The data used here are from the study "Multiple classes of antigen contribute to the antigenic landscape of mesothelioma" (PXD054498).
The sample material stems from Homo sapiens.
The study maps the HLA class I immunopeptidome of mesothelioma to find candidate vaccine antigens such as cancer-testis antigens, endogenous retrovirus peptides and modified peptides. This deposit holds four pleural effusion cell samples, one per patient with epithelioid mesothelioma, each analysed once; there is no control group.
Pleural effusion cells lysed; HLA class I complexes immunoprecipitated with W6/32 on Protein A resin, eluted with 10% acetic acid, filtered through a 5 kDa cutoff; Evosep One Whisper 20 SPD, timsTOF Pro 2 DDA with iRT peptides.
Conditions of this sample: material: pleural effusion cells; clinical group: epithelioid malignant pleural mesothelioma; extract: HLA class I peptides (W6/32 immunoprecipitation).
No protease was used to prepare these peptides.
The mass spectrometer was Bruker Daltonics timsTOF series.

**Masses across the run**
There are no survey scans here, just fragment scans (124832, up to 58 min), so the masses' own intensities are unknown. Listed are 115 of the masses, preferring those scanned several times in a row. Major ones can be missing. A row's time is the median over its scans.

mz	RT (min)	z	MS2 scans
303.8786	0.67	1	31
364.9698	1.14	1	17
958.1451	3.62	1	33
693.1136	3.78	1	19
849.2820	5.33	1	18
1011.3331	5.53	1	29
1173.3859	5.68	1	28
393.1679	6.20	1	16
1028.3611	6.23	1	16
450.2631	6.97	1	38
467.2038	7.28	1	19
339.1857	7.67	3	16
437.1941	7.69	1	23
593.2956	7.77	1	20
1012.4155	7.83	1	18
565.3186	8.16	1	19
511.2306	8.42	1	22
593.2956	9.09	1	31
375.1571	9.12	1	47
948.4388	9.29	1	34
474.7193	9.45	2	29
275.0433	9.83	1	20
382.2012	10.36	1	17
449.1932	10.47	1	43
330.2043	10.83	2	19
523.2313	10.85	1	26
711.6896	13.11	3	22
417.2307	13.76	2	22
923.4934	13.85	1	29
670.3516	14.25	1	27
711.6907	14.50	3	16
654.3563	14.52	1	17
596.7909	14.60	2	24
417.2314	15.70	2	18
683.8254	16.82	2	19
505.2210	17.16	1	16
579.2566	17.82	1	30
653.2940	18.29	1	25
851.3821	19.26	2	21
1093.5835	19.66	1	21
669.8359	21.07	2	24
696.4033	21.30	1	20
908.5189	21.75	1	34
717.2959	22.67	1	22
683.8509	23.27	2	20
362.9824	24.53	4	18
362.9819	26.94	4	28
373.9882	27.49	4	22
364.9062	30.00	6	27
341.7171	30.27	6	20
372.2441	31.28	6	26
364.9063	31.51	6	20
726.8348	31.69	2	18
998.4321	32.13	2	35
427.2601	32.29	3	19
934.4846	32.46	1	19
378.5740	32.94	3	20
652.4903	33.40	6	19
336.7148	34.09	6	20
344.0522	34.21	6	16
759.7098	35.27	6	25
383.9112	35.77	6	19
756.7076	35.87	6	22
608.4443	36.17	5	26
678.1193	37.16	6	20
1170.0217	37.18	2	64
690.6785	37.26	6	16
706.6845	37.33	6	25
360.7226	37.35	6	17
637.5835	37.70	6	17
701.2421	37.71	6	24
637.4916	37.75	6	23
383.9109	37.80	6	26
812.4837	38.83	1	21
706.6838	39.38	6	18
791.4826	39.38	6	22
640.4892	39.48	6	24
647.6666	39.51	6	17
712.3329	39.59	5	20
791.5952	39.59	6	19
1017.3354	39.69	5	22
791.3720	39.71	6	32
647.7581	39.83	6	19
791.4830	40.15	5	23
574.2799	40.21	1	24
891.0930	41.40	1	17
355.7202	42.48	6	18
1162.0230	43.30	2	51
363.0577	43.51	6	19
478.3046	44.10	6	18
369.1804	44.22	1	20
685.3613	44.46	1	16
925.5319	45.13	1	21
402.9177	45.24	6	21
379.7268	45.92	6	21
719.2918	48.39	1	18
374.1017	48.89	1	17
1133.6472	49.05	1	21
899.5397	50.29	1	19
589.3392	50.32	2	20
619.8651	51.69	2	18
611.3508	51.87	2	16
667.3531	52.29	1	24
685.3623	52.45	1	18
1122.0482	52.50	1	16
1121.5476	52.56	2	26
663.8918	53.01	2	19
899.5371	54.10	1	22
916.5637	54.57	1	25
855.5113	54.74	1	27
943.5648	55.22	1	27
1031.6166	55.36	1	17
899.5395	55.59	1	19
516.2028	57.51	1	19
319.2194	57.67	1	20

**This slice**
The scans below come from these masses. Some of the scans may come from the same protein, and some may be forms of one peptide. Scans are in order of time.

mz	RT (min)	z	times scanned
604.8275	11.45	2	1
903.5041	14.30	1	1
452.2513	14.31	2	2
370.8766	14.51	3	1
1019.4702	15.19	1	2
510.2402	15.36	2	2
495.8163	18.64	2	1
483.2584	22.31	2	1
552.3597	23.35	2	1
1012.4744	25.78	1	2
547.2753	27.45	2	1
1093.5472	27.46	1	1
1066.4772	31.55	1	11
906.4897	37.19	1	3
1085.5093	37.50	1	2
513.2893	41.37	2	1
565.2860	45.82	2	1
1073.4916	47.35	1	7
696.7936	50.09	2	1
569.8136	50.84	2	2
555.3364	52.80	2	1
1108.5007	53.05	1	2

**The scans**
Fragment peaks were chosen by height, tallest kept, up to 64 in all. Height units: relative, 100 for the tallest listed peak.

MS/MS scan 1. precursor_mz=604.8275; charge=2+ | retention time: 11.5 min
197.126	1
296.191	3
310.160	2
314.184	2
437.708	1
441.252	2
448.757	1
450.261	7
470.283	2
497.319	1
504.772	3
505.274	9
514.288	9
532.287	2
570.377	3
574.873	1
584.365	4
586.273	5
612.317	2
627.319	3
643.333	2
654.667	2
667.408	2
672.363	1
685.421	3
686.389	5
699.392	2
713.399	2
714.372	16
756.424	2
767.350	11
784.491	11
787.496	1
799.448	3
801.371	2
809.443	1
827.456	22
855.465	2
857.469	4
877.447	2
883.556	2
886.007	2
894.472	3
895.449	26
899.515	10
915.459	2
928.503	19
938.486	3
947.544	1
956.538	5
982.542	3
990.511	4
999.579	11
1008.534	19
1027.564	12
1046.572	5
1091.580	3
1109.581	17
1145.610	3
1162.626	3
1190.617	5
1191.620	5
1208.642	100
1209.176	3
Fragment assignments: {"y7": 767.350, "y8": 895.449, "y9": 1008.534, "y9(2+)": 504.772, "y10": 1109.581, "b6": 685.421, "b7": 784.491, "b8": 899.515, "b8(2+)": 450.261, "b9": 956.538, "b10": 1027.564, "b10(2+)": 514.288, "y8-18": 877.447, "y9-18": 990.511, "y10-18": 1091.580, "b3-18": 296.191, "b6-18": 667.408, "b8-18(2+)": 441.252, "a10": 999.579, "precursor": 1208.642}
Candidate: VTIKKDVDGAY
Confidence in the match: confident

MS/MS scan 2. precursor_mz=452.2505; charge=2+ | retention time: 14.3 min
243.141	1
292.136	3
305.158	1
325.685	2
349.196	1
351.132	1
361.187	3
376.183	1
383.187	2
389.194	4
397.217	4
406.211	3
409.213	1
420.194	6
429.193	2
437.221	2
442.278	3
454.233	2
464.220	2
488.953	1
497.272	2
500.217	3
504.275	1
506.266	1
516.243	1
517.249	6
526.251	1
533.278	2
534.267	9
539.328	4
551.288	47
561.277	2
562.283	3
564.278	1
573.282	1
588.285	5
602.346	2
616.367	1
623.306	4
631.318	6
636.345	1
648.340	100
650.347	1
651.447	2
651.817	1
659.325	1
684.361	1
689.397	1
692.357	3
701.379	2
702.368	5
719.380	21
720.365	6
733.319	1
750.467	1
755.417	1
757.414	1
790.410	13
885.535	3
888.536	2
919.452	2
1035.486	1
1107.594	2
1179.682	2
Fragment assignments: {"y3": 397.217, "y4": 454.233, "y5": 551.288, "y6": 648.340, "y7": 719.380, "y8": 790.410, "y4-17": 437.221, "y5-17": 534.267, "y6-17": 631.318, "PGH internal": 292.136, "PPGH internal": 389.194, "PGHQ internal": 420.194, "PPGHQ internal": 517.249}
Candidate: LAAPPGHQL
Confidence in the match: confident

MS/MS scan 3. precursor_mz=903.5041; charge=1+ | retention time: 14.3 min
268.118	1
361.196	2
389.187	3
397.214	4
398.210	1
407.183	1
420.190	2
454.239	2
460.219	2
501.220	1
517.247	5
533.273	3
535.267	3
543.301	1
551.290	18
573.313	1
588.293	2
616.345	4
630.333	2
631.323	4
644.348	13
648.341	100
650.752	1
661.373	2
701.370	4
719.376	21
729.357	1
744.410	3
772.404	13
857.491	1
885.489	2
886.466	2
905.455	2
The same neutral mass as scan 2, at another charge and at about the same time. Shared peaks include that scan's y3, y4, y5, y6 and y7.
Fragment assignments: {"y3": 397.214, "y4": 454.239, "y5": 551.290, "y6": 648.341, "y7": 719.376, "b7": 644.348, "b8": 772.404, "y6-17": 631.323, "a7": 616.345, "a8": 744.410, "precursor-18": 885.489, "precursor-17": 886.466, "PPGH internal": 389.187, "PGHQ internal": 420.190, "PPGHQ internal": 517.247, "y3+i": 398.210}
Candidate: LAAPPGHQL
Confidence in the match: confident

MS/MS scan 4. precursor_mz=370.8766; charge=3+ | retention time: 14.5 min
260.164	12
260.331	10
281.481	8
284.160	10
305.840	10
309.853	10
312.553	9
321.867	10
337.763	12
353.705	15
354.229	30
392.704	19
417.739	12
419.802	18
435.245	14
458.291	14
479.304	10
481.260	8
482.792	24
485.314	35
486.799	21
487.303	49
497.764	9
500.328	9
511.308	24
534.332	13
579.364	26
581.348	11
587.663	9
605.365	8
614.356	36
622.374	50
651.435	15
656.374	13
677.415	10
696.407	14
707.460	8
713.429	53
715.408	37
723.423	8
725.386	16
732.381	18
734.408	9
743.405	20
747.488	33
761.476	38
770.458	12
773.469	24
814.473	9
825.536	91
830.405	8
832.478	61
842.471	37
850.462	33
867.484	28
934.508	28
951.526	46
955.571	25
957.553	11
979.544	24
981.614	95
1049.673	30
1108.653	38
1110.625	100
Fragment assignments: {"y2": 260.164, "y4": 458.291, "y5": 605.365, "b8": 979.544, "b6-18": 734.408, "a8": 951.526, "precursor": 1110.625}
Candidate: LYQTFVVQL
Confidence in the match: probable

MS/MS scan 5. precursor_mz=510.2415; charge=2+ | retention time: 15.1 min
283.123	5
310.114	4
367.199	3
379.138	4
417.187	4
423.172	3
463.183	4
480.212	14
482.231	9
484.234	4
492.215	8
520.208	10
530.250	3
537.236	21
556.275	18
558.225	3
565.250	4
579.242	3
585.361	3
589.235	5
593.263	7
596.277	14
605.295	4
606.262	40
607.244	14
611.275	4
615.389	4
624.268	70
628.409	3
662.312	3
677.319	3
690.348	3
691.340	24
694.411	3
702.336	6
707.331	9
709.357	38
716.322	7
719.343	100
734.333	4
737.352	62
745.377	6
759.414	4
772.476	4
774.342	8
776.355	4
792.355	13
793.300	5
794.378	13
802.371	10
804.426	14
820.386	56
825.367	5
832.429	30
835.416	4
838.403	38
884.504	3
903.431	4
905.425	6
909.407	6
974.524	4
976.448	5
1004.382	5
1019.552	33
Fragment assignments: {"y2": 283.123, "y6": 677.319, "y7": 792.355, "y8": 905.425, "b4": 480.212, "b5": 537.236, "b6": 624.268, "b7": 737.352, "b8": 838.403, "y7-18": 774.342, "b4-17": 463.183, "b5-17": 520.208, "b6-18": 606.262, "b6-17": 607.244, "b7-18": 719.343, "b8-18": 820.386, "a6": 596.277, "a7": 709.357, "DHG internal": 310.114}
Candidate: NIDHGSITY
Confidence in the match: confident

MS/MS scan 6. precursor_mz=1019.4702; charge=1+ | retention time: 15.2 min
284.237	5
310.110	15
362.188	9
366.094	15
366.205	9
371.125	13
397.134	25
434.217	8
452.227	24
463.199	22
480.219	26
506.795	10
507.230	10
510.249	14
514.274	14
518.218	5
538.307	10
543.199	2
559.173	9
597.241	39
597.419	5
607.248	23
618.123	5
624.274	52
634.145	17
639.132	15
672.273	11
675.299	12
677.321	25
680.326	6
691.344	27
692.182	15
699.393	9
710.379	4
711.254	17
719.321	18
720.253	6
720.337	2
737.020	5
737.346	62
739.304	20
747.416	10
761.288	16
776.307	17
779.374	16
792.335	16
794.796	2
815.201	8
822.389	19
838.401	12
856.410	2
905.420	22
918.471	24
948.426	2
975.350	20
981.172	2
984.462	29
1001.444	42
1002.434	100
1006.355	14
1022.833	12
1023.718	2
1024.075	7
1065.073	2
The same neutral mass as scan 5, in a different charge state and at about the same time. Recurring here: that scan's b4, b6, b7, b8, y6 and y8.
Fragment assignments: {"y6": 677.321, "y7": 792.335, "y8": 905.420, "b4": 480.219, "b6": 624.274, "b7": 737.346, "b8": 838.401, "b4-17": 463.199, "b6-17": 607.248, "b7-18": 719.321, "b7-17": 720.337, "a4": 452.227, "precursor-18": 1001.444, "precursor-17": 1002.434, "DHG internal": 310.110}
Candidate: NIDHGSITY
Confidence in the match: confident

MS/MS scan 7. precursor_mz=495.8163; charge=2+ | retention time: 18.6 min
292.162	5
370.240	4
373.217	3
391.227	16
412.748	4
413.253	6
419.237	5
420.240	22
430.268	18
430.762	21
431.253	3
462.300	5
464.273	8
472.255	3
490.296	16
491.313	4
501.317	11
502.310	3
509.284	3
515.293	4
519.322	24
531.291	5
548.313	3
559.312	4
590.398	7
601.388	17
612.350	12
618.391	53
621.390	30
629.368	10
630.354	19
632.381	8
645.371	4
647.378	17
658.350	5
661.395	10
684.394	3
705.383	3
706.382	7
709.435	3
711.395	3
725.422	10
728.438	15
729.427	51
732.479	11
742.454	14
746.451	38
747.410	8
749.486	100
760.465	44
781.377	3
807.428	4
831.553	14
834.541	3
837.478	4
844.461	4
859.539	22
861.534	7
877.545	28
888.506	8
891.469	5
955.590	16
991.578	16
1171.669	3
Fragment assignments: {"y5": 621.390, "y6": 749.486, "y7": 877.545, "b3": 370.240, "b5": 661.395, "b6": 760.465, "b7": 859.539, "b7(2+)": 430.268, "y7-17(2+)": 430.762, "b4-18": 515.293, "b6-18": 742.454, "a6": 732.479, "YKV internal": 391.227, "YKVV internal": 490.296, "KYKV internal": 519.322, "QKYK internal": 548.313}
Candidate: IQKYKVVL
Confidence in the match: confident

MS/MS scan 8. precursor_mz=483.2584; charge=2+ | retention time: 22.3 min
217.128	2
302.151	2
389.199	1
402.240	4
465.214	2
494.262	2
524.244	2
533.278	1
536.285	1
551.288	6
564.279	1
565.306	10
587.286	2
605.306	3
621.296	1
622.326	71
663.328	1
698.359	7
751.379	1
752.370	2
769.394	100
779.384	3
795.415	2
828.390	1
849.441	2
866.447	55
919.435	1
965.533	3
Fragment assignments: {"y4": 402.240, "y5": 565.306, "y6": 622.326, "y7": 769.394, "y8": 866.447, "b5": 564.279, "b6": 621.296, "y6-17": 605.306, "y7-17": 752.370, "a5": 536.285, "PFG internal": 302.151, "PFGY internal": 465.214}
Candidate: VPFGYGVRA
Confidence in the match: confident

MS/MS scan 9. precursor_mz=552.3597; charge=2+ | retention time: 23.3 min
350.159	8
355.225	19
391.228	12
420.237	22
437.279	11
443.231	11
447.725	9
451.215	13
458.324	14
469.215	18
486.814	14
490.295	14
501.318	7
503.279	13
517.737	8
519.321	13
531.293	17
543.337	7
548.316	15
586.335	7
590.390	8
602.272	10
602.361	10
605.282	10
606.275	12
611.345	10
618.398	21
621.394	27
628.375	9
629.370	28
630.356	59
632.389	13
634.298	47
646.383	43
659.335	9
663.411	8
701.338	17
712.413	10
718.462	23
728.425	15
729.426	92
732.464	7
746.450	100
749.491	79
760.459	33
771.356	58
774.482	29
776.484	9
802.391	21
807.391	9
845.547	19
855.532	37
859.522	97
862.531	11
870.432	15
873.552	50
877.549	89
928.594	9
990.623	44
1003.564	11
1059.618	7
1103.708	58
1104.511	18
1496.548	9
Relative to scan 7, this peptide measures about 113.09 Da heavier. Shared peaks include scan 7's y5, y6 and y7. Moved by the same mass, divided by the ion's charge: scan 7's b5 to 774.482 (b6 here), b6 to 873.552 (b7 here), b7(2+) to 486.814 (b8(2+) here).
Fragment assignments: {"y4": 458.324, "y5": 621.394, "y6": 749.491, "y7": 877.549, "y8": 990.623, "b3": 355.225, "b5": 646.383, "b6": 774.482, "b7": 873.552, "b7(2+)": 437.279, "b8(2+)": 486.814, "y6-17": 732.464, "b5-18": 628.375, "b5-17": 629.370, "b7-18": 855.532, "a5": 618.398, "a7": 845.547, "precursor": 1103.708, "YKV internal": 391.228, "YKVV internal": 490.295, "KYKV internal": 519.321, "QKYK internal": 548.316}
Candidate: LIQKYKVVL
Confidence in the match: confident
Another precursor seems to contribute: AYVHMVTHF, 2+, precursor 552.76. Ions: b5 602.272, y5 634.298, b6 701.338, y6 771.356, b7 802.391, y7 870.432

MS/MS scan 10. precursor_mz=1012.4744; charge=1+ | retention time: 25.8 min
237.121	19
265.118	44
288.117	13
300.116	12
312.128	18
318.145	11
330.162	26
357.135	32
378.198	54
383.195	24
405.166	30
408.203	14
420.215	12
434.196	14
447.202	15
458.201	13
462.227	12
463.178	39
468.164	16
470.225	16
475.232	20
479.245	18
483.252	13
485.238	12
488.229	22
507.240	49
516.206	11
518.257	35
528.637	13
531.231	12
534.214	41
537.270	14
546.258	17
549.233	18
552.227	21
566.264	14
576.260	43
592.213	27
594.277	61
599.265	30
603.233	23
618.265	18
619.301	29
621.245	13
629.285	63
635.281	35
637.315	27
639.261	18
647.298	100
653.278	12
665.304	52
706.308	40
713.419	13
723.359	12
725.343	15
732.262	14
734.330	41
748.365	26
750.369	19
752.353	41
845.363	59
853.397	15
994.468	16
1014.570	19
Fragment assignments: {"y6": 635.281, "y7": 748.365, "b2": 265.118, "b3": 378.198, "b4": 507.240, "b5": 594.277, "b6": 665.304, "b7": 752.353, "y3-18": 330.162, "y5-18": 488.229, "b5-18": 576.260, "b6-18": 647.298, "b7-18": 734.330, "a2": 237.121, "a4": 479.245, "a6": 637.315, "precursor-18": 994.468, "ESA internal": 288.117}
Candidate: TYIESASEL
Confidence in the match: confident

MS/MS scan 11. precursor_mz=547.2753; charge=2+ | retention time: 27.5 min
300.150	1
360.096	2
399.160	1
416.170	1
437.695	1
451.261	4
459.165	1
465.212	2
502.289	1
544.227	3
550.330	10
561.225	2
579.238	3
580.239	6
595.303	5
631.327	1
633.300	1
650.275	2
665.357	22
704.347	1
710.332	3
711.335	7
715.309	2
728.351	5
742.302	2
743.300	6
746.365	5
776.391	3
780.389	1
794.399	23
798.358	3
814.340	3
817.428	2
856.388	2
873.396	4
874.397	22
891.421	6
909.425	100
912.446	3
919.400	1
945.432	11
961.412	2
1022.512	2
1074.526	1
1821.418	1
Fragment assignments: {"y3": 451.261, "y4": 550.330, "y5": 665.357, "y6": 794.399, "y7": 909.425, "y8": 1022.512, "b3": 300.150, "b5": 544.227, "y6-18": 776.391, "y7-18": 891.421, "DED internal": 360.096, "DEDV internal": 459.165}
Candidate: AIDEDVLRY
Confidence in the match: confident

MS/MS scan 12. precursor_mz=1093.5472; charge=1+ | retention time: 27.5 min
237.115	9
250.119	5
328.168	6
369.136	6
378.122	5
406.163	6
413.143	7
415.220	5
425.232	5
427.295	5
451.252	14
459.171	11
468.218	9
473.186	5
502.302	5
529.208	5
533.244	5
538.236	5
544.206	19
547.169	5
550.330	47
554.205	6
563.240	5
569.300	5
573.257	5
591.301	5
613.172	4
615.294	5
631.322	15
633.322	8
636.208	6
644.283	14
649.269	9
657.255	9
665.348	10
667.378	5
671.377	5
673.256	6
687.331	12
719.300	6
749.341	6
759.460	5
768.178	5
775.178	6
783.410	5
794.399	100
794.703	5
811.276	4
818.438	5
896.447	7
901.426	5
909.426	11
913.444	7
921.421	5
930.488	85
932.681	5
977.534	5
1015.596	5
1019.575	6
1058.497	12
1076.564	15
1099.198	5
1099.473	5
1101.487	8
The same neutral mass as scan 11, in a different charge state and at about the same time. Shared peaks include that scan's y3, y4, y5, y6 and y7.
Fragment assignments: {"y3": 451.252, "y4": 550.330, "y5": 665.348, "y6": 794.399, "y7": 909.426, "b5": 544.206, "precursor-17": 1076.564, "DEDV internal": 459.171, "IDED internal": 473.186}
Candidate: AIDEDVLRY
Confidence in the match: confident

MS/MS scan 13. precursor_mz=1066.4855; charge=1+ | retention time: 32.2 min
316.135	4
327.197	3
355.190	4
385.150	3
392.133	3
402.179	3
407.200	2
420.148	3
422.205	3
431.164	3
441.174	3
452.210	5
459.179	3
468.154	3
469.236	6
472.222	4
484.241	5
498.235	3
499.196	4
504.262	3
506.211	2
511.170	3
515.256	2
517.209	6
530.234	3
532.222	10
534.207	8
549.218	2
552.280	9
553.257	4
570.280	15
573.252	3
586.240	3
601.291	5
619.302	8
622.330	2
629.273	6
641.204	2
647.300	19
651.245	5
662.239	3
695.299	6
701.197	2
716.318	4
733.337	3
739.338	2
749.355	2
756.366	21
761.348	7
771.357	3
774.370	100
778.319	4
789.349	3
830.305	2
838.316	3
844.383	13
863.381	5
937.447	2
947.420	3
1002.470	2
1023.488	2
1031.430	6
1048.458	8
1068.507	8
Fragment assignments: {"y7": 774.370, "y8": 937.447, "b5": 534.207, "b6": 647.300, "b7": 761.348, "y3-18": 402.179, "y4-18": 515.256, "y5-17": 573.252, "y7-18": 756.366, "b4-18": 459.179, "b6-18": 629.273, "b8-18": 844.383, "a6": 619.302, "a7": 733.337, "precursor-18": 1048.458, "PSGI internal": 355.190, "PSGIN internal": 469.236, "PSGINT internal": 570.280}
Candidate: EYPSGINTW
Confidence in the match: confident

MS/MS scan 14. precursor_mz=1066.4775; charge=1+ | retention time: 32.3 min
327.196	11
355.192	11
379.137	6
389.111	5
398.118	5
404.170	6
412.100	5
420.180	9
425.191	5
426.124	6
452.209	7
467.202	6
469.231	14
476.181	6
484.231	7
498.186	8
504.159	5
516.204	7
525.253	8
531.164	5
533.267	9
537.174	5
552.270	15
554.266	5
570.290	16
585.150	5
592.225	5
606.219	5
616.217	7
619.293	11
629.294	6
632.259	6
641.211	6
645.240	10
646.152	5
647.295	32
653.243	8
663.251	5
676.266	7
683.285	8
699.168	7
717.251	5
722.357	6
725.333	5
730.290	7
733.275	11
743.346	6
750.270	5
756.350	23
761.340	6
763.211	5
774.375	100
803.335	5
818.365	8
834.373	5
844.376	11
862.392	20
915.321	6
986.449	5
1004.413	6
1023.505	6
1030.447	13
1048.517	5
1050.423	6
Same precursor as scan 13 and at about the same time. The peaks in common include scan 13's b6, b7 and y7.
Fragment assignments: {"y3": 420.180, "y4": 533.267, "y7": 774.375, "b6": 647.295, "b7": 761.340, "b8": 862.392, "y7-18": 756.350, "b5-18": 516.204, "b6-18": 629.294, "b7-18": 743.346, "b8-18": 844.376, "PSGI internal": 355.192, "PSGIN internal": 469.231, "PSGINT internal": 570.290}
Candidate: EYPSGINTW
Confidence in the match: confident

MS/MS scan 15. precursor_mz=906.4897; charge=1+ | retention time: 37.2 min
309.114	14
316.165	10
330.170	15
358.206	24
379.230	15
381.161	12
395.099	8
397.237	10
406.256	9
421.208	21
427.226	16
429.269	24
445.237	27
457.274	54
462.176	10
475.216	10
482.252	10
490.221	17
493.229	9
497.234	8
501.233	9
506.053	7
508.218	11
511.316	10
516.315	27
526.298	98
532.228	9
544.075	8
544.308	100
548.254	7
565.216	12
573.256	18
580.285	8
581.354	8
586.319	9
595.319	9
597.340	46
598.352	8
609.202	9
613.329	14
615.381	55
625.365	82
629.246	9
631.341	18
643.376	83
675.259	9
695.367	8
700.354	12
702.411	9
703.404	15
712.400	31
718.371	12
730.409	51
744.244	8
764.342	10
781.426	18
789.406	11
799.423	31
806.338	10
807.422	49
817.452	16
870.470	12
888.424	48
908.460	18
Fragment assignments: {"y8": 807.422, "b4": 457.274, "b5": 544.308, "b6": 643.376, "b7": 730.409, "b8": 817.452, "y8-18": 789.406, "b5-18": 526.298, "b6-18": 625.365, "b7-18": 712.400, "b8-18": 799.423, "a5": 516.315, "a6": 615.381, "a7": 702.411, "PIF internal": 358.206, "FSVS internal": 421.208, "PIFS internal": 445.237, "PIFSVS internal": 631.341}
Candidate: VPIFSVSSA
Confidence in the match: confident

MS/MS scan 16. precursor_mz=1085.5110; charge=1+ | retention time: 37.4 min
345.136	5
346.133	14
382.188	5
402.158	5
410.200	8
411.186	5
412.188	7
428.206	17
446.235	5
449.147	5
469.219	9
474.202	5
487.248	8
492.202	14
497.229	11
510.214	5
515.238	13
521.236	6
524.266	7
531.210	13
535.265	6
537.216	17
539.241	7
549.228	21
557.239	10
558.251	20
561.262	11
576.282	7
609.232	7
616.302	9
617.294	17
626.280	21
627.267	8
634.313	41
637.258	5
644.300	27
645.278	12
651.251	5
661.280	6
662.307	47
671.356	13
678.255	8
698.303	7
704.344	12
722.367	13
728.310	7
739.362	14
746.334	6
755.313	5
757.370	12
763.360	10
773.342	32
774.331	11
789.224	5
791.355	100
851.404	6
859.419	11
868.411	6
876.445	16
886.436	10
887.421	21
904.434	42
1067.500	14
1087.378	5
Fragment assignments: {"y6": 722.367, "y7": 851.404, "b4": 492.202, "b5": 549.228, "b6": 662.307, "b7": 791.355, "b8": 904.434, "y6-18": 704.344, "b4-18": 474.202, "b5-18": 531.210, "b6-18": 644.300, "b6-17": 645.278, "b7-18": 773.342, "b7-17": 774.331, "b8-18": 886.436, "b8-17": 887.421, "a5": 521.236, "a6": 634.313, "a7": 763.360, "a8": 876.445, "precursor-18": 1067.500, "SEQ internal": 345.136, "SEQG internal": 402.158, "EQGI internal": 428.206}
Candidate: FSEQGIELY
Confidence in the match: confident

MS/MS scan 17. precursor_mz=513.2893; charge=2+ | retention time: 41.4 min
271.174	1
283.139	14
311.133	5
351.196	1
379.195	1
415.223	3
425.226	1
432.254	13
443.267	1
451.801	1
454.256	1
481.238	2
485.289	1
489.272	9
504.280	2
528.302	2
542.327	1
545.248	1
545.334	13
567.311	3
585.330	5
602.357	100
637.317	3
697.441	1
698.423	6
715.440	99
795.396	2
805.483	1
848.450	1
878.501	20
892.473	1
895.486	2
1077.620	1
Fragment assignments: {"y4": 432.254, "y5": 545.334, "y6": 602.357, "y7": 715.440, "y8": 878.501, "b2": 311.133, "b4": 481.238, "y2-17": 271.174, "y4-17": 415.223, "y5-17": 528.302, "y6-17": 585.330, "y7-17": 698.423, "a2": 283.139, "precursor-18(2+)": 504.280}
Candidate: FYIGLGSRL
Confidence in the match: possible
Alternatives: FYIGLGSRI [possible]
These differ only by I and L, which have the same mass.

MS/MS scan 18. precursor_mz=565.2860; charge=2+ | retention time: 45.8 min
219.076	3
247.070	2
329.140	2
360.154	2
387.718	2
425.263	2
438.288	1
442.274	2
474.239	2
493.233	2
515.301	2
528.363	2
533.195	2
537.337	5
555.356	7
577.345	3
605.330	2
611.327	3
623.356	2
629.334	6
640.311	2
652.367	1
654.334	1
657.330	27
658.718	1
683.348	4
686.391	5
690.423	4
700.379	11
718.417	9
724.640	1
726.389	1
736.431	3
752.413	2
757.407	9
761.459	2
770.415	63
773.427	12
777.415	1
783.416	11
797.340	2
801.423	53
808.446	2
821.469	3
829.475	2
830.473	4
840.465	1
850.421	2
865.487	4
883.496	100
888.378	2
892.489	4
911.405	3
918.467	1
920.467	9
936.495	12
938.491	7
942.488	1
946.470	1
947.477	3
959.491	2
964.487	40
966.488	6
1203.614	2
Fragment assignments: {"y2": 329.140, "y5": 657.330, "y6": 770.415, "y7": 883.496, "b2": 247.070, "b3": 360.154, "b5": 629.334, "b6": 700.379, "b7": 801.423, "b8": 964.487, "y5-17": 640.311, "y6-18": 752.413, "y7-18": 865.487, "b5-18": 611.327, "b6-17": 683.348, "b7-18": 783.416, "b8-18": 946.470, "b8-17": 947.477, "b8-17(2+)": 474.239, "a2": 219.076, "a7": 773.427, "a8": 936.495, "LRAT internal": 442.274}
Candidate: DMLLRATYF
Confidence in the match: confident

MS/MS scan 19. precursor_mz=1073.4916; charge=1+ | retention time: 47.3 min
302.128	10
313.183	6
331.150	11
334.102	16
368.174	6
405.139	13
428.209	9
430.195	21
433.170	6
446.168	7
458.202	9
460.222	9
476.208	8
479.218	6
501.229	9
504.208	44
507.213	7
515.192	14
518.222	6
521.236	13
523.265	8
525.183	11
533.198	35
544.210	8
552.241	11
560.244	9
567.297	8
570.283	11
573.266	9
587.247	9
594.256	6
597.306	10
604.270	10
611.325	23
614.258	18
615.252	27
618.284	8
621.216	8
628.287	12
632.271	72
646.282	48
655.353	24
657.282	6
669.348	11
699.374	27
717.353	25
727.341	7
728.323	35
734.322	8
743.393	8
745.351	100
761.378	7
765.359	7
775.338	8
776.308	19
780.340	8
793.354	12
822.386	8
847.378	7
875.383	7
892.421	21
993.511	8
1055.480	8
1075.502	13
Fragment assignments: {"y4": 570.283, "b3": 302.128, "b4": 433.170, "b5": 504.208, "b6": 632.271, "b7": 745.351, "b8": 892.421, "b6-18": 614.258, "b6-17": 615.252, "b7-18": 727.341, "b7-17": 728.323, "b8-17": 875.383, "a5": 476.208, "a6": 604.270, "a7": 717.353, "precursor-18": 1055.480, "AQL internal": 313.183, "SDM internal": 334.102, "SDMA internal": 405.139, "DMAQ internal": 446.168}
Candidate: VSDMAQLFY
Confidence in the match: confident

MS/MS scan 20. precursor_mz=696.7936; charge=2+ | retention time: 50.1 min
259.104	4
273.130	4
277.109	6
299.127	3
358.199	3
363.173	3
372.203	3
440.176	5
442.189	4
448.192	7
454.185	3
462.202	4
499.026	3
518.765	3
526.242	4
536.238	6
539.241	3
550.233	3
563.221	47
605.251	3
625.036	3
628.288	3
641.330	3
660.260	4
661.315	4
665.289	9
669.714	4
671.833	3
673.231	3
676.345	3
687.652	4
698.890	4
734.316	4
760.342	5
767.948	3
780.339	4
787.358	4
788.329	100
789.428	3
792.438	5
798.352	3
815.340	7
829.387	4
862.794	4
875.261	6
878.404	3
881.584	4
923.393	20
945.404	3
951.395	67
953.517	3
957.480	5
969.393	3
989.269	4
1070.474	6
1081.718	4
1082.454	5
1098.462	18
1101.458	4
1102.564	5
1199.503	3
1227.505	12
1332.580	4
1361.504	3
Fragment assignments: {"y3": 442.189, "y4": 605.251, "y7": 945.404, "b3": 448.192, "b4": 563.221, "b5": 660.260, "b6": 788.329, "b7": 951.395, "b8": 1098.462, "b9": 1227.505, "y2-18": 277.109, "a2": 273.130, "a6": 760.342, "a7": 923.393, "a8": 1070.474, "a9": 1199.503, "YFE internal": 440.176, "PQYF internal": 536.238, "PQYFE internal": 665.289}
Candidate: HYFDPQYFEF
Confidence in the match: confident

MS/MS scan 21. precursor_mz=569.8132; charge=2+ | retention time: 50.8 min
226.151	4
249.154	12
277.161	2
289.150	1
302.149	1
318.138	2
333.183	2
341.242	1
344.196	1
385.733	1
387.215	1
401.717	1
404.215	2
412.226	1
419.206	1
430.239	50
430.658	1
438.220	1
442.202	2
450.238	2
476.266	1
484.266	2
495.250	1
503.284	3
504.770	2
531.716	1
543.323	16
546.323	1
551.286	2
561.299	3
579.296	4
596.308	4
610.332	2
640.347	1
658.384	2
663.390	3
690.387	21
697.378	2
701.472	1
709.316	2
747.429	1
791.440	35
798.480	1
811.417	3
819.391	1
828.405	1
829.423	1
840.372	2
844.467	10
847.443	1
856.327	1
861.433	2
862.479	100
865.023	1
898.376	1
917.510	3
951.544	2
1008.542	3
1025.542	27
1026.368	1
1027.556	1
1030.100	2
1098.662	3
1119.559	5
Fragment assignments: {"y2": 333.183, "y3": 430.239, "y4": 543.323, "y5": 690.387, "y6": 791.440, "y7": 862.479, "y8": 1025.542, "b2": 277.161, "b5": 596.308, "y3-18": 412.226, "y6-18(2+)": 387.215, "y7-18": 844.467, "y8-17": 1008.542, "y8-17(2+)": 504.770, "b8-17": 917.510, "a2": 249.154, "precursor-17(2+)": 561.299, "PK internal": 226.151}
Candidate: LYATFLPKW
Confidence in the match: confident

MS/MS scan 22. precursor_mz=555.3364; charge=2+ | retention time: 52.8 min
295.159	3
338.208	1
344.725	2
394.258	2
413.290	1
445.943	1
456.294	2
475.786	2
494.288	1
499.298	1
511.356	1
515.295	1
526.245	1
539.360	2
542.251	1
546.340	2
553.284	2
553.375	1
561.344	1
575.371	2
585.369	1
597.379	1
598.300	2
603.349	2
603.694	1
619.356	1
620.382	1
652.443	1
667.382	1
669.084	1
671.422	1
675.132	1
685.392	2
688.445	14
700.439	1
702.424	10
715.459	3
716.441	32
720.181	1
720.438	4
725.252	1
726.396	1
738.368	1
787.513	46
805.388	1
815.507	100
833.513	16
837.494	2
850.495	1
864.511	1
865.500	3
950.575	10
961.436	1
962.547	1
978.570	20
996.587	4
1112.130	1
Fragment assignments: {"y2": 295.159, "y6": 720.438, "y7": 833.513, "y8": 996.587, "b4": 546.340, "b5": 603.349, "b6": 716.441, "b7": 815.507, "b8": 978.570, "b5-18": 585.369, "a5": 575.371, "a6": 688.445, "a7": 787.513, "a8": 950.575}
Candidate: LYLRGLVYL
Confidence in the match: confident

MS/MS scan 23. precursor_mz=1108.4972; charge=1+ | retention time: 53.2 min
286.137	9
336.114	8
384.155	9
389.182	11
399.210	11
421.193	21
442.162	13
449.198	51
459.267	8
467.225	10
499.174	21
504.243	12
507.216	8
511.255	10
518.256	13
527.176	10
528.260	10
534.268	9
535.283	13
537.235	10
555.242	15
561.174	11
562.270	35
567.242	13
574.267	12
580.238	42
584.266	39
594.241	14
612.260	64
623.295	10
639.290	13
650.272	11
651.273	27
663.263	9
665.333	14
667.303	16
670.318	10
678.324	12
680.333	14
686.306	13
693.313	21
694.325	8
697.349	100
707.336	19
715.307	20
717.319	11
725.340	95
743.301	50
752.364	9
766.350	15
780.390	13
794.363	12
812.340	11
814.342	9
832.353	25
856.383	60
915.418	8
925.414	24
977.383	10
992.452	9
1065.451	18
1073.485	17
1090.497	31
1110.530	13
Fragment assignments: {"y3": 384.155, "y7": 832.353, "b4": 555.242, "b5": 612.260, "b6": 725.340, "b7": 856.383, "y6-18": 651.273, "y7-18": 814.342, "y8-18": 977.383, "b4-18": 537.235, "b5-18": 594.241, "b6-18": 707.336, "b8-18": 925.414, "a5": 584.266, "a6": 697.349, "precursor-18": 1090.497, "DGL internal": 286.137, "YDG internal": 336.114, "GLMS internal": 389.182, "YYD internal": 442.162, "YDGL internal": 449.198, "YYDG internal": 499.174}
Candidate: IYYDGLMSF
Confidence in the match: confident

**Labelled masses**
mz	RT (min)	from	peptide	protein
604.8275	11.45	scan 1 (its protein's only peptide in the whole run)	VTIKKDVDGAY	KRT1 (or a close relative), a contaminant (rests on one peptide)
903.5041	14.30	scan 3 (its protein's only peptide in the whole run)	LAAPPGHQL	AHSG (rests on one peptide)
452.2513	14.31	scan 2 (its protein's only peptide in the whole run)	LAAPPGHQL	AHSG (rests on one peptide)
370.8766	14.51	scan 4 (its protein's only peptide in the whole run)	LYQTFVVQL	IL2RG (rests on one peptide)
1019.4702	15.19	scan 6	NIDHGSITY	DENND3
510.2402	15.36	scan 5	NIDHGSITY	DENND3
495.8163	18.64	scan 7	IQKYKVVL	CYP27A1
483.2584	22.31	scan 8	VPFGYGVRA	CYP27A1
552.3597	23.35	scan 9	LIQKYKVVL	CYP27A1
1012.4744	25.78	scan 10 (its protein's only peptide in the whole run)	TYIESASEL	GALNT14 (rests on one peptide)
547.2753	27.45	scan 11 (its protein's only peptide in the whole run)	AIDEDVLRY	PPIL2 (rests on one peptide)
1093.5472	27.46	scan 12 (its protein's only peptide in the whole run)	AIDEDVLRY	PPIL2 (rests on one peptide)
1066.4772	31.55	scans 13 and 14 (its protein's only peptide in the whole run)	EYPSGINTW	CNOT8 (rests on one peptide)
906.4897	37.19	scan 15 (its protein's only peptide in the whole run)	VPIFSVSSA	GLIPR1 (rests on one peptide)
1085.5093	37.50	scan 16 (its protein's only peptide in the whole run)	FSEQGIELY	NOD2 (rests on one peptide)
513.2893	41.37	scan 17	FYIGLGSRL (I or L uncertain)	ABHD17B (or a close relative)
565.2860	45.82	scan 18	DMLLRATYF	PLTP
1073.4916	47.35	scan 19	VSDMAQLFY	CYP27A1
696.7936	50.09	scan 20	HYFDPQYFEF	EIF3I
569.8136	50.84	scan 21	LYATFLPKW	CYP27A1
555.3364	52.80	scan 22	LYLRGLVYL	DENND3
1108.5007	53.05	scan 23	IYYDGLMSF	AQP9

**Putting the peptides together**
- Scans 5, 6 and 22: 2 peptides of DENN domain-containing protein 3 (DENND3, A2RUS2). These scans cover residues 287-295 and 560-568 of its 1198 residues.
- Scans 7, 8, 9, 19 and 21: 5 peptides of Sterol 26-hydroxylase, mitochondrial (CYP27A1, Q02318). These scans cover residues 202-210, 252-260, 467-475 and 493-501 of its 531 residues.